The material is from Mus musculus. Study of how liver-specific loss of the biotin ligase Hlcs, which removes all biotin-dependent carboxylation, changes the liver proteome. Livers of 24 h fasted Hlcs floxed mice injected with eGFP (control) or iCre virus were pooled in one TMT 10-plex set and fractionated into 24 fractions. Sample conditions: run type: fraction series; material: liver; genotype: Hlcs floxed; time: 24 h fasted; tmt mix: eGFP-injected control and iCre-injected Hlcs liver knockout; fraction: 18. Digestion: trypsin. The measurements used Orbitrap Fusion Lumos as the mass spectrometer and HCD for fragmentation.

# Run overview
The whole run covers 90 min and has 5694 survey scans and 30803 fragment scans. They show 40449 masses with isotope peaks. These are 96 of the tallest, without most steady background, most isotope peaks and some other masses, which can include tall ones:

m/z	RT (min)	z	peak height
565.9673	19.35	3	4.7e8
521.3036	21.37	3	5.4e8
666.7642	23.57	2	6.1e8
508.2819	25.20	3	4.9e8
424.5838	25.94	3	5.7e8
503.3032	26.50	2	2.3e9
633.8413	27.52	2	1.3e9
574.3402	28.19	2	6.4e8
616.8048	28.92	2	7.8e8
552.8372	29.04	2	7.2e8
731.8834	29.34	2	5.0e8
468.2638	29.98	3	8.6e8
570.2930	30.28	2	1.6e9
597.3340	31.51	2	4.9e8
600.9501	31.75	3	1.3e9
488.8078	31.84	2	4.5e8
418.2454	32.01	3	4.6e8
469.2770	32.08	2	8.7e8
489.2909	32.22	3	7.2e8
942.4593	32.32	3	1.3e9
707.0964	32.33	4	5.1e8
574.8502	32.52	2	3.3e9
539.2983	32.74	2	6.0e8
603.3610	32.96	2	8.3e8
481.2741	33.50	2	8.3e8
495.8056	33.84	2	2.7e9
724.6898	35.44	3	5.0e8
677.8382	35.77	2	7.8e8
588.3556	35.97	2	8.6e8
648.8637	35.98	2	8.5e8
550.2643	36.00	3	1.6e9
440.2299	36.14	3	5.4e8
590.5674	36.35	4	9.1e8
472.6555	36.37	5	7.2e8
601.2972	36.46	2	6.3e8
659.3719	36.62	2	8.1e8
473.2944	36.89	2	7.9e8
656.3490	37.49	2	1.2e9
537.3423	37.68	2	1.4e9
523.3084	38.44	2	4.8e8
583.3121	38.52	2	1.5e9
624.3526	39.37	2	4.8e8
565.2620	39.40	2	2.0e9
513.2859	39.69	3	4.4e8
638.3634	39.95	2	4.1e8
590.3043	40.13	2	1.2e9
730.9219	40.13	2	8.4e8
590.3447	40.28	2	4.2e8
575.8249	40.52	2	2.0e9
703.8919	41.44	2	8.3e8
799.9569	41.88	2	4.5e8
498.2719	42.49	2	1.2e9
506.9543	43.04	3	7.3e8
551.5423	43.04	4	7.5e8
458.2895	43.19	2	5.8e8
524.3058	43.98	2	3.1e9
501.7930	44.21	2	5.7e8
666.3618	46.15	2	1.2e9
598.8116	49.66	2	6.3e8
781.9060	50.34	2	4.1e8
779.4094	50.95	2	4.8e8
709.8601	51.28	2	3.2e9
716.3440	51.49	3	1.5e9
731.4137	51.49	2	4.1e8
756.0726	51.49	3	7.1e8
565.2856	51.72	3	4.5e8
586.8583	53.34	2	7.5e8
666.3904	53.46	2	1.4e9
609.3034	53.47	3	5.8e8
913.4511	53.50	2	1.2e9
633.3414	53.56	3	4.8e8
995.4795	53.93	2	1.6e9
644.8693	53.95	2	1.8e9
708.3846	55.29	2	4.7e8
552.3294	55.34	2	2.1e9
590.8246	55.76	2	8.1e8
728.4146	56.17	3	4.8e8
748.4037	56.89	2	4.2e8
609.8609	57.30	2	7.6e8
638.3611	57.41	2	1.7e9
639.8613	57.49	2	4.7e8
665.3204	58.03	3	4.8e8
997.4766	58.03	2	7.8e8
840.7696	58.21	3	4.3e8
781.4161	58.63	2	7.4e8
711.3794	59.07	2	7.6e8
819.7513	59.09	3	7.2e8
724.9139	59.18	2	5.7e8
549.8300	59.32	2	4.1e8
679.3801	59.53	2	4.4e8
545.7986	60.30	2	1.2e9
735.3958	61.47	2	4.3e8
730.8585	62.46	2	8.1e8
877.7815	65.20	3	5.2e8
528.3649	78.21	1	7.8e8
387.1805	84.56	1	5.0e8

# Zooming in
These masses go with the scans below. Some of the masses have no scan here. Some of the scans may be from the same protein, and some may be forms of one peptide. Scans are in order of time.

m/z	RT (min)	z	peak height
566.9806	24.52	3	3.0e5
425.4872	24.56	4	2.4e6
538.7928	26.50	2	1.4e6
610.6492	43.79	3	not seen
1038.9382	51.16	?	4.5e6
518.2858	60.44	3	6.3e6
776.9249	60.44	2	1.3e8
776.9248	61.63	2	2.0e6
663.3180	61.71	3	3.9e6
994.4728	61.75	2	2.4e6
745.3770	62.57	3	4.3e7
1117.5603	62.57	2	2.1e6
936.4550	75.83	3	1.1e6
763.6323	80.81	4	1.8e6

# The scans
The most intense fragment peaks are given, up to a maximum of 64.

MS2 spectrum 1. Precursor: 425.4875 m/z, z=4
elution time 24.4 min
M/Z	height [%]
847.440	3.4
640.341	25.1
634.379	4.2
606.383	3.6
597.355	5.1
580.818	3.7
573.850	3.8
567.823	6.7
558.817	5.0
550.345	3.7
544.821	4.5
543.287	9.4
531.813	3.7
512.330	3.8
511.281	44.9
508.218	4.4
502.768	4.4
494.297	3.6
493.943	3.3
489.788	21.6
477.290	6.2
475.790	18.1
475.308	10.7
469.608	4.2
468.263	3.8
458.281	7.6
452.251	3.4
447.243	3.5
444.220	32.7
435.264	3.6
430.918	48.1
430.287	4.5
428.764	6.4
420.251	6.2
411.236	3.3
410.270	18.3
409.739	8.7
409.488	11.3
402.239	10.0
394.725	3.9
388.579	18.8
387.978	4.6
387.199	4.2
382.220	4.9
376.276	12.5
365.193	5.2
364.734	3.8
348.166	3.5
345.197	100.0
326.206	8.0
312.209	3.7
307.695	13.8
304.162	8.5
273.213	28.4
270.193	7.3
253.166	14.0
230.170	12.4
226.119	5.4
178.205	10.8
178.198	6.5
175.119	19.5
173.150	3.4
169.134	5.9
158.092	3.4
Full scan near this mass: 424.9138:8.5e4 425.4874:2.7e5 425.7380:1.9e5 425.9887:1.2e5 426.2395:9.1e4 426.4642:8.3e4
Interpretation: (tmt)-DLRPQRPVGM(ox)ER - high
Fragment matches:
175.119	y1
304.162	y2
508.218	y4
452.251	y11^3+
345.197	b1
458.281	b2
307.695	b3^2+
420.251	b5^2+
158.092	y1-NH3
387.199	y3-CH4SO
444.220	y4-CH4SO
543.287	y5-CH4SO
640.341	y6-CH4SO
597.355	b3-NH3
489.788	b6-NH3^2+
430.287	a2
409.488	p-CH4SO^4+
382.220	int(RPQ)
230.170	cleaved tag
409.739	p-CH4SO^4+ M+1

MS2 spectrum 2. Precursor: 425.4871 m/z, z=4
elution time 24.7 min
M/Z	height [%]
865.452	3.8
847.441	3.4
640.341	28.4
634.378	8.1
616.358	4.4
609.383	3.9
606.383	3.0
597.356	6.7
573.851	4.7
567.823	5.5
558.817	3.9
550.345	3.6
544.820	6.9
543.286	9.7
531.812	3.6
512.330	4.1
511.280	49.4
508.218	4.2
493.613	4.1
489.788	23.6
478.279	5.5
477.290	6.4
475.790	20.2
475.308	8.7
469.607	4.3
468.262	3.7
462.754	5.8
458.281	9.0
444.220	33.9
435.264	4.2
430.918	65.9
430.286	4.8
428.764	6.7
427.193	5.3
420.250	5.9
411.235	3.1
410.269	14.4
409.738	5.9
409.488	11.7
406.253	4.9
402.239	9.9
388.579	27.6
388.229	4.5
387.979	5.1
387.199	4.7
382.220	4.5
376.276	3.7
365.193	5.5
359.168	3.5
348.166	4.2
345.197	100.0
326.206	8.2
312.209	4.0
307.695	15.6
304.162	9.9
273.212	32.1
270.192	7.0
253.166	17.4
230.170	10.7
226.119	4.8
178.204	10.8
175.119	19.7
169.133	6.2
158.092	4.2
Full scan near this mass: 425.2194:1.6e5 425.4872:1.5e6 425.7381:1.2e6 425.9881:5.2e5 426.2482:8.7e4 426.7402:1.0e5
Same precursor as scan 1 and at about the same time. The peaks in common include scan 1's b1, b2, b3^2+, b5^2+, y1, y2 and y4.
Interpretation: (tmt)-DLRPQRPVGM(ox)ER - high
Fragment matches:
175.119	y1
304.162	y2
508.218	y4
345.197	b1
458.281	b2
307.695	b3^2+
420.250	b5^2+
158.092	y1-NH3
387.199	y3-CH4SO
444.220	y4-CH4SO
543.286	y5-CH4SO
640.341	y6-CH4SO
597.356	b3-NH3
489.788	b6-NH3^2+
616.358	b9-NH3^2+
430.286	a2
409.488	p-CH4SO^4+
382.220	int(RPQ)
230.170	cleaved tag
409.738	p-CH4SO^4+ M+1

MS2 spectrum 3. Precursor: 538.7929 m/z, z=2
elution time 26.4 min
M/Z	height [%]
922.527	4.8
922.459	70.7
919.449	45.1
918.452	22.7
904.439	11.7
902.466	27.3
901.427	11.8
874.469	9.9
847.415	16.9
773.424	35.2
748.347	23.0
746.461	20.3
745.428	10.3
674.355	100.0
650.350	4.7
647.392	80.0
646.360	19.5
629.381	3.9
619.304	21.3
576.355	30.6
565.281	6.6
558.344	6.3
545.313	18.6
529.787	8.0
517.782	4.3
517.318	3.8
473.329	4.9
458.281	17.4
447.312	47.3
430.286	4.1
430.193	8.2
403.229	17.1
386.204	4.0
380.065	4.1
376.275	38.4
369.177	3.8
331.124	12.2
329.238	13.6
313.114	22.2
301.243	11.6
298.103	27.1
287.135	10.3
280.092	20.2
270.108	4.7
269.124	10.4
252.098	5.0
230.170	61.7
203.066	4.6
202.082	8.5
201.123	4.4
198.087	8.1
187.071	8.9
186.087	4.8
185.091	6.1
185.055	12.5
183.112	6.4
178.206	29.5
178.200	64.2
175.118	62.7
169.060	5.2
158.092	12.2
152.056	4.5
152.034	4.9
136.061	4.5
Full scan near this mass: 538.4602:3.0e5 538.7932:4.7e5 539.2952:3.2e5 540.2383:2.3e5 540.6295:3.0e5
Interpretation: (tmt)-VESEVER - high
Fragment matches:
175.118	y1
403.229	y3
619.304	y5
748.347	y6
329.238	b1
458.281	b2
545.313	b3
674.355	b4
773.424	b5
902.466	b6
158.092	y1-NH3
287.135	y2-NH3
386.204	y3-NH3
301.243	a1
430.286	a2
517.318	a3
646.360	a4
745.428	a5
874.469	a6
529.787	p-H2O^2+
230.170	cleaved tag

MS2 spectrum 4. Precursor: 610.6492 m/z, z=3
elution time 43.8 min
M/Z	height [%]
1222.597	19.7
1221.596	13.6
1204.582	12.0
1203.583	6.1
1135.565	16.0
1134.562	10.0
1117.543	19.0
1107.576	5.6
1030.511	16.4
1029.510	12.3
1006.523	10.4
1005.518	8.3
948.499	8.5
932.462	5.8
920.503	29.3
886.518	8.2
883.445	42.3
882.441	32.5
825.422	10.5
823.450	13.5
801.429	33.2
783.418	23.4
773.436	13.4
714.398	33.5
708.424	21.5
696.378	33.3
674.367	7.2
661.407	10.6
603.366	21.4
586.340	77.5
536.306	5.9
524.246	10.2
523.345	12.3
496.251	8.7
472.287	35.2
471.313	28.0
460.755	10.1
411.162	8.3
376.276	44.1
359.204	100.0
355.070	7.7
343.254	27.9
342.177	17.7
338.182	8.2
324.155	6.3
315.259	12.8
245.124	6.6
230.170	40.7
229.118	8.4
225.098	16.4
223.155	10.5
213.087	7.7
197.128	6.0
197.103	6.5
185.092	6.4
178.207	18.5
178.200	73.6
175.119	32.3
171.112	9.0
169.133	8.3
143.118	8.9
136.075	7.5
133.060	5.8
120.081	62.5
Interpretation: (tmt)-IQDQSFGESHIPSR - high
Fragment matches:
175.119	y1
359.204	y3
472.287	y4
696.378	y6
825.422	y7
882.441	y8
1029.510	y9
343.254	b1
471.313	b2
586.340	b3
714.398	b4
801.429	b5
948.499	b6
1005.518	b7
1134.562	b8
1221.596	b9
245.124	y2-NH3
342.177	y3-NH3
783.418	b5-H2O
1117.543	b8-NH3
1203.583	b9-H2O
315.259	a1
773.436	a5
920.503	a6
185.092	int(PS)
197.103	int(SH-CO)
225.098	int(SH)
338.182	int(SHI)
411.162	int(GESH)
120.081	F immonium
230.170	cleaved tag
1006.523	b7 M+1
1222.597	b9 M+1

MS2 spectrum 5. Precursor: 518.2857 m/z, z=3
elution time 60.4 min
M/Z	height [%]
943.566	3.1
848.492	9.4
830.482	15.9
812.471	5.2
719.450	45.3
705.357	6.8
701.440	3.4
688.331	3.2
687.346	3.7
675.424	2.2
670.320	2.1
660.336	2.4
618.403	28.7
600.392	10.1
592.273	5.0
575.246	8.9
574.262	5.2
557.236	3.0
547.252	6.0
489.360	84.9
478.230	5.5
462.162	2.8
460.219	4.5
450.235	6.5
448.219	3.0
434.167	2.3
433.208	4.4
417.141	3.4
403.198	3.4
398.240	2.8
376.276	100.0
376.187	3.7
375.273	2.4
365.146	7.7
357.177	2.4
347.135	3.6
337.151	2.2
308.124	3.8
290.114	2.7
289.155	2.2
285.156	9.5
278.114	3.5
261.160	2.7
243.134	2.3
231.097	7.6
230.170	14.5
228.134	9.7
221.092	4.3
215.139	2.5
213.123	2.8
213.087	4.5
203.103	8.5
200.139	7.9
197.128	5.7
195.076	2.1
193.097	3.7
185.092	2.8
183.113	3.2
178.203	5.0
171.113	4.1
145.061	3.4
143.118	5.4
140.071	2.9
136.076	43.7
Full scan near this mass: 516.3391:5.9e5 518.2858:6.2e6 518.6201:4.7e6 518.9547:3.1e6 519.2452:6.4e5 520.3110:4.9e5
Interpretation: SGYGLNLETELK(tmt) - high
Fragment matches:
376.276	y1
489.360	y2
618.403	y3
719.450	y4
848.492	y5
145.061	b2
308.124	b3
365.146	b4
478.230	b5
592.273	b6
705.357	b7
600.392	y3-H2O
701.440	y4-H2O
830.482	y5-H2O
943.566	y6-H2O
290.114	b3-H2O
347.135	b4-H2O
460.219	b5-H2O
574.262	b6-H2O
575.246	b6-NH3
687.346	b7-H2O
688.331	b7-NH3
337.151	a4
450.235	a5
143.118	int(GL-CO)
171.113	int(GL)
193.097	int(GY-CO)
200.139	int(LN-CO)
203.103	int(ET-CO)
213.087	int(ET-H2O)
215.139	int(LE-CO)
221.092	int(GY)
228.134	int(LN)
231.097	int(ET)
243.134	int(LE)
278.114	int(GYG)
285.156	int(GLN)
357.177	int(NLE)
398.240	int(GLNL)
448.219	int(YGLN)
136.076	Y immonium
230.170	cleaved tag

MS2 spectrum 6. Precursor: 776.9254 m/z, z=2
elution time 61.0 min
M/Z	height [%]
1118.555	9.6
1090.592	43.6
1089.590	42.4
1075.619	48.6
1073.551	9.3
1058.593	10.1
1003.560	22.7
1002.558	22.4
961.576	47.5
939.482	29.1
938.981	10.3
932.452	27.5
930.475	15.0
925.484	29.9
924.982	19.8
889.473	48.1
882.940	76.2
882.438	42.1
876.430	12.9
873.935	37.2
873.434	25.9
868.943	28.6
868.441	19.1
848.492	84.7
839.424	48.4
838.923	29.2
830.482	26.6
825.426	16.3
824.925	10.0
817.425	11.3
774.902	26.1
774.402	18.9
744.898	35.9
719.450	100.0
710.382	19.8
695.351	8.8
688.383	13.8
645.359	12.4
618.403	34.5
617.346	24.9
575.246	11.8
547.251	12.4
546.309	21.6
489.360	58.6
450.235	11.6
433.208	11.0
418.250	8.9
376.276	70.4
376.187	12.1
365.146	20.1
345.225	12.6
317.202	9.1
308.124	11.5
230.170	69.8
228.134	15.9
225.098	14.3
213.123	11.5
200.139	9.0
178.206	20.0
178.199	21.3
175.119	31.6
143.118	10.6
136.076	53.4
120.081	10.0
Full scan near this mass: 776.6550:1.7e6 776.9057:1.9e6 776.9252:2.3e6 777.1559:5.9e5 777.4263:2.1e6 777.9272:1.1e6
Same neutral mass as scan 5, in a different charge state. The peaks in common include that scan's b3, b4, y1, y2, y3, y4 and y5.
Interpretation: SGYGLNLETELK(tmt) - high
Fragment matches:
376.276	y1
489.360	y2
618.403	y3
719.450	y4
848.492	y5
961.576	y6
1075.619	y7
308.124	b3
365.146	b4
830.482	y5-H2O
1058.593	y7-NH3
575.246	b6-NH3
136.076	Y immonium
230.170	cleaved tag

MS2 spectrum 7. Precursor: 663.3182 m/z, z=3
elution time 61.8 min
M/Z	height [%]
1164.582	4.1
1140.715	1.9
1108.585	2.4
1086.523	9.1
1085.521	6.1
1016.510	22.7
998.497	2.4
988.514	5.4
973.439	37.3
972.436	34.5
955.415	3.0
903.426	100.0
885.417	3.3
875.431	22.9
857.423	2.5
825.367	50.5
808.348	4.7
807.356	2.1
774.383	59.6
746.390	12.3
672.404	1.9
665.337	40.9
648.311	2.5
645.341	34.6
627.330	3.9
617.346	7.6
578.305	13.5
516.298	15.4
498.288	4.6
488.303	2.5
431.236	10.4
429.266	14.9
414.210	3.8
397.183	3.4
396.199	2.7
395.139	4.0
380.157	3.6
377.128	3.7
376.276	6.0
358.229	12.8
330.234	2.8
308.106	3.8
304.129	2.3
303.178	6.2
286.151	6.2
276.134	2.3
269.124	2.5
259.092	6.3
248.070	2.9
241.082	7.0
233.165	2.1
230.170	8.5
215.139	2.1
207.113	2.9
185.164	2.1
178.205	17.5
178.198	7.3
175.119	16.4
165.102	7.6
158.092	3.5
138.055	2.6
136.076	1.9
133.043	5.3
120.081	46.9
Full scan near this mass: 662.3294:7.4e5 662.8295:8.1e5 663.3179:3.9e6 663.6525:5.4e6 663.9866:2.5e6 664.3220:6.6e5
Interpretation: (tmt)-QASEEELFC(cam)SFQQR - high
Fragment matches:
175.119	y1
303.178	y2
431.236	y3
578.305	y4
665.337	y5
825.367	y6
972.436	y7
1085.521	y8
358.229	b1
429.266	b2
516.298	b3
645.341	b4
774.383	b5
903.426	b6
1016.510	b7
158.092	y1-NH3
286.151	y2-NH3
414.210	y3-NH3
648.311	y5-NH3
807.356	y6-H2O
808.348	y6-NH3
955.415	y7-NH3
498.288	b3-H2O
627.330	b4-H2O
885.417	b6-H2O
998.497	b7-H2O
330.234	a1
488.303	a3
617.346	a4
746.390	a5
875.431	a6
988.514	a7
241.082	int(EE-H2O)
248.070	int(C(cam)S)
259.092	int(EE)
276.134	int(FQ)
308.106	int(FC(cam))
377.128	int(FC(cam)S-H2O)
395.139	int(FC(cam)S)
120.081	F immonium
133.043	C(cam) immonium
230.170	cleaved tag
973.439	y7 M+1

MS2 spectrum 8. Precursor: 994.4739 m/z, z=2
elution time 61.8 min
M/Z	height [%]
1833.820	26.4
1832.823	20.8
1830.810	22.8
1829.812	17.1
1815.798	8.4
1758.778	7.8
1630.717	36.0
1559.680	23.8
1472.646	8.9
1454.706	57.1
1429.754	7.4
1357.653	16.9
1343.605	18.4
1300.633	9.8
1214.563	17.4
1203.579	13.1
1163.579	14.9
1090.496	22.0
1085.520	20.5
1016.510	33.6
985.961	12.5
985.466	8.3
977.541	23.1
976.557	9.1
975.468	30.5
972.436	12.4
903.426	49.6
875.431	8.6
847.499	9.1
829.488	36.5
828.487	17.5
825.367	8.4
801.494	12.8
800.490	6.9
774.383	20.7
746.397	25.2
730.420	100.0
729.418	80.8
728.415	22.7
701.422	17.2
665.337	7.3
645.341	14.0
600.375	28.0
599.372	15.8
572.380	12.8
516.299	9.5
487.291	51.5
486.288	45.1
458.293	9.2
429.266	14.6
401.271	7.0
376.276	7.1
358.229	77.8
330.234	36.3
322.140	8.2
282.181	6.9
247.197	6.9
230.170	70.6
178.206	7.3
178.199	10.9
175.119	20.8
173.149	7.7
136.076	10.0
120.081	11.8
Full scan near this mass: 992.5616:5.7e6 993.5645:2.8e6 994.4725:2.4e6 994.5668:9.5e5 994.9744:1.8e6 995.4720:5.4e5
The same neutral mass as scan 7, at another charge and at about the same time. Recurring here: that scan's b5, b6, b7, y1, y5, y6, y7 and y8.
Interpretation: (tmt)-QASEEELFC(cam)SFQQR - high
Fragment matches:
175.119	y1
665.337	y5
825.367	y6
972.436	y7
1085.520	y8
1214.563	y9
1343.605	y10
1472.646	y11
1559.680	y12
1630.717	y13
358.229	b1
429.266	b2
516.299	b3
645.341	b4
774.383	b5
903.426	b6
1016.510	b7
1163.579	b8
330.234	a1
401.271	a2
875.431	a6
985.466	p-H2O^2+
985.961	p-NH3^2+
120.081	F immonium
230.170	cleaved tag

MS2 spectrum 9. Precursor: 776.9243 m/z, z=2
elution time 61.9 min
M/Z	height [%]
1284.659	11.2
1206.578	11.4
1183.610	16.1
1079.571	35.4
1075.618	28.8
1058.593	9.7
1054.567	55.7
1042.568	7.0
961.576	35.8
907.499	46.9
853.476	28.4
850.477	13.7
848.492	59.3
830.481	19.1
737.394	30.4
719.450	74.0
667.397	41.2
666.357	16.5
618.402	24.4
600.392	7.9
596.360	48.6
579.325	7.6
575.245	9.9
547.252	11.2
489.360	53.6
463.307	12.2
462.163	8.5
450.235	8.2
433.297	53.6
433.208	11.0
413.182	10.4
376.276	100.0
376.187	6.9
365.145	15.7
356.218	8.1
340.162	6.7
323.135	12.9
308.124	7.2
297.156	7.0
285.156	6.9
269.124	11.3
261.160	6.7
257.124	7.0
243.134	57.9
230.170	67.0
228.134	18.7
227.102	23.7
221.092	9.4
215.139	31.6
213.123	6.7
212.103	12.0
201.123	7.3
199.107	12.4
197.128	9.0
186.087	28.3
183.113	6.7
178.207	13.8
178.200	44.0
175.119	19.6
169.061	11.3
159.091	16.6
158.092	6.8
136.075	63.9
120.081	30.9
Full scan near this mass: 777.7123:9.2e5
Same neutral mass as scan 5, at another charge. Shared peaks include that scan's b3, b4, y1, y2, y3, y4 and y5.
Interpretation: SGYGLNLETELK(tmt) - high
Fragment matches:
376.276	y1
489.360	y2
618.402	y3
719.450	y4
848.492	y5
961.576	y6
1075.618	y7
308.124	b3
365.145	b4
600.392	y3-H2O
830.481	y5-H2O
1058.593	y7-NH3
575.245	b6-NH3
285.156	int(GLN)
136.075	Y immonium
230.170	cleaved tag

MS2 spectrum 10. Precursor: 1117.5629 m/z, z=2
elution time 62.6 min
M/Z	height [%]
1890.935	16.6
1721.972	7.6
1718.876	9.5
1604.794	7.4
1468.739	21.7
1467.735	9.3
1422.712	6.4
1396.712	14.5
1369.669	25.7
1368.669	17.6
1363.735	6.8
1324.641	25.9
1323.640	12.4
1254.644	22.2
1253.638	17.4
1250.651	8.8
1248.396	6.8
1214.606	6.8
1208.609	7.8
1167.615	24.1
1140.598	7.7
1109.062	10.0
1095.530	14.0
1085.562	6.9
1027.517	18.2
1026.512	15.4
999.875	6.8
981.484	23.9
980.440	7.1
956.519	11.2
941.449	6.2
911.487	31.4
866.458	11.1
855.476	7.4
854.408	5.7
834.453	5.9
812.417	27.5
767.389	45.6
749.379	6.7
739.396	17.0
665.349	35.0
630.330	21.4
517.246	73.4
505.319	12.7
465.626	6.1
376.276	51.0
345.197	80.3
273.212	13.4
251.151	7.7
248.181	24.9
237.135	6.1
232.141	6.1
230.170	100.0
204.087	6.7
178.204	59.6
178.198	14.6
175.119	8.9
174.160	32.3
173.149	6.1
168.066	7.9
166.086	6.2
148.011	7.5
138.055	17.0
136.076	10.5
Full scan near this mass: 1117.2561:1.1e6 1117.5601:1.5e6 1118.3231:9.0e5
Interpretation: (tmt)-N(deam)GDLHVDNIDVFC(cam)EK(tmt) - high
Fragment matches:
376.276	y1
505.319	y2
665.349	y3
812.417	y4
911.487	y5
1026.512	y6
1253.638	y8
1368.669	y9
1467.735	y10
1604.794	y11
345.197	b1
517.246	b3
630.330	b4
767.389	b5
866.458	b6
981.484	b7
1095.530	b8
1208.609	b9
1323.640	b10
1422.712	b11
749.379	b5-H2O
739.396	a5
237.135	int(HV)
251.151	int(LH)
230.170	cleaved tag
1027.517	y6 M+1
1254.644	y8 M+1
1369.669	y9 M+1

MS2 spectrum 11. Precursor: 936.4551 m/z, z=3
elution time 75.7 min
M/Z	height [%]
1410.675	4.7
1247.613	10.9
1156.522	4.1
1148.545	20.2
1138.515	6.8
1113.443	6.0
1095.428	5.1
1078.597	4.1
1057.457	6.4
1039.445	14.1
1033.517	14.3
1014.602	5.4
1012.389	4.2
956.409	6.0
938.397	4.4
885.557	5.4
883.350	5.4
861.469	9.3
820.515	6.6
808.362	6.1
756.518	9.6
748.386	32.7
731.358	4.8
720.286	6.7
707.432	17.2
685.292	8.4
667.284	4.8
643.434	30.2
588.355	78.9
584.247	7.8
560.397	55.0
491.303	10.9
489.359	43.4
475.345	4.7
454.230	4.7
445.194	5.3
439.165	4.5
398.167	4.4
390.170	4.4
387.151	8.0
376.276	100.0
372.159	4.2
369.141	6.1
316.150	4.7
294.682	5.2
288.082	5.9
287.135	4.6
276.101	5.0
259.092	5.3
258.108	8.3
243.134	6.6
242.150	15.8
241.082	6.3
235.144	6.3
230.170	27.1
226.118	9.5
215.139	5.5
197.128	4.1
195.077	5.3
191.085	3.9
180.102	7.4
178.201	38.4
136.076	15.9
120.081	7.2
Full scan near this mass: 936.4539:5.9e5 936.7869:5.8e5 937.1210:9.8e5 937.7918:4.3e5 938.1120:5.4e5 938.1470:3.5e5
Interpretation: DGPQWTDGVTVLQYVDGDLC(cam)PDK(tmt) - high
Fragment matches:
376.276	y1
491.303	y2
588.355	y3
294.682	y3^2+
748.386	y4
861.469	y5
1033.517	y7
1148.545	y8
1247.613	y9
1410.675	y10
398.167	b4
584.247	b5
685.292	b6
956.409	b9
1057.457	b10
1156.522	b11
731.358	y4-NH3
667.284	b6-H2O
938.397	b9-H2O
1039.445	b10-H2O
1138.515	b11-H2O
226.118	int(PQ)
242.150	int(LQ)
288.082	int(DGD)
387.151	int(VDGD)
136.076	Y immonium
230.170	cleaved tag

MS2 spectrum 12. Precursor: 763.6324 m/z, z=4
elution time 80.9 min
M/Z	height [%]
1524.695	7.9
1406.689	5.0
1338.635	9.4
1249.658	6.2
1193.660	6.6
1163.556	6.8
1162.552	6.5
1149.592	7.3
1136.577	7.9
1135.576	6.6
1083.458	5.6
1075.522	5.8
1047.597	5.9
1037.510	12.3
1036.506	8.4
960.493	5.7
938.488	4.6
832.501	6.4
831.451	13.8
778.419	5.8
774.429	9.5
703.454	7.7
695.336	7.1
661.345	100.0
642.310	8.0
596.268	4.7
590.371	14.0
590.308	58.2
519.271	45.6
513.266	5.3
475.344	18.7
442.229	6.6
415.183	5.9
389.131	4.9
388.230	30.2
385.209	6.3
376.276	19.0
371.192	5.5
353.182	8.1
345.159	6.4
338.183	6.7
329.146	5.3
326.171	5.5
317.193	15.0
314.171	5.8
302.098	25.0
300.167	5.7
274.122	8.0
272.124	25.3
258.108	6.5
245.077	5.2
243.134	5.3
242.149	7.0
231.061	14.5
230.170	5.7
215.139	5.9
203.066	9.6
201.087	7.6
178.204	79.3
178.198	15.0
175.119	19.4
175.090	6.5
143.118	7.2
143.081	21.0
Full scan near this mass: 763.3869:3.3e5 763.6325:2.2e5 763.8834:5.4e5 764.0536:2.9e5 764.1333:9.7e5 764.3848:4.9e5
Interpretation: AAELGAELGAQAISHLEEVSDEGIAAMAAAR - high
Fragment matches:
175.119	y1
317.193	y3
388.230	y4
519.271	y5
590.308	y6
661.345	y7
774.429	y8
831.451	y9
960.493	y10
1075.522	y11
1162.552	y12
143.081	b2
272.124	b3
385.209	b4
442.229	b5
513.266	b6
642.310	b7
300.167	y3-NH3
1037.510	b21-H2O^2+
201.087	int(AE)
203.066	int(SD)
215.139	int(EL-CO)
242.149	int(LGA)
243.134	int(EL)
245.077	int(DE)
258.108	int(GAE)
274.122	int(AAM)
302.098	int(DEG)
314.171	int(AEL)
338.183	int(ISH)
345.159	int(AAMA)
371.192	int(AELG)
389.131	int(SDEG)
415.183	int(DEGI)
1163.556	y12 M+1

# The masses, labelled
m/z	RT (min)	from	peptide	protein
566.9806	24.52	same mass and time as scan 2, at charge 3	(tmt)-DLRPQRPVGM(ox)ER	Igf2r
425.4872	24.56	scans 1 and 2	(tmt)-DLRPQRPVGM(ox)ER	Igf2r
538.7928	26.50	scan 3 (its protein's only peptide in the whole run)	(tmt)-VESEVER	Ttc7a (rests on one peptide)
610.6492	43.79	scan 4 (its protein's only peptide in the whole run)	(tmt)-IQDQSFGESHIPSR	Phactr4 (rests on one peptide)
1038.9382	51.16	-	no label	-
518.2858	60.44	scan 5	SGYGLNLETELK(tmt)	Amdhd1
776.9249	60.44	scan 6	SGYGLNLETELK(tmt)	Amdhd1
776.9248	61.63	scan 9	SGYGLNLETELK(tmt)	Amdhd1
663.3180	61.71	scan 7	(tmt)-QASEEELFC(cam)SFQQR	Amdhd1
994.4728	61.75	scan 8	(tmt)-QASEEELFC(cam)SFQQR	Amdhd1
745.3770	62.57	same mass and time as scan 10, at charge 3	(tmt)-N(deam)GDLHVDNIDVFC(cam)EK(tmt)	Amdhd1
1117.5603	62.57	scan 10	(tmt)-N(deam)GDLHVDNIDVFC(cam)EK(tmt)	Amdhd1
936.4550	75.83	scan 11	DGPQWTDGVTVLQYVDGDLC(cam)PDK(tmt)	Igf2r
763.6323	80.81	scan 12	AAELGAELGAQAISHLEEVSDEGIAAMAAAR	Amdhd1

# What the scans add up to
- Scans 1, 2 and 11: 2 peptides of Cation-independent mannose-6-phosphate receptor (Igf2r, Q07113). These scans cover residues 992-1003 and 1435-1457 of its 2483 residues.
- Scans 5, 6, 7, 8, 9, 10 and 12: 4 peptides of Probable imidazolonepropionase (Amdhd1, Q9DBA8). These scans cover residues 128-141, 157-168, 221-235 and 269-299 of its 426 residues.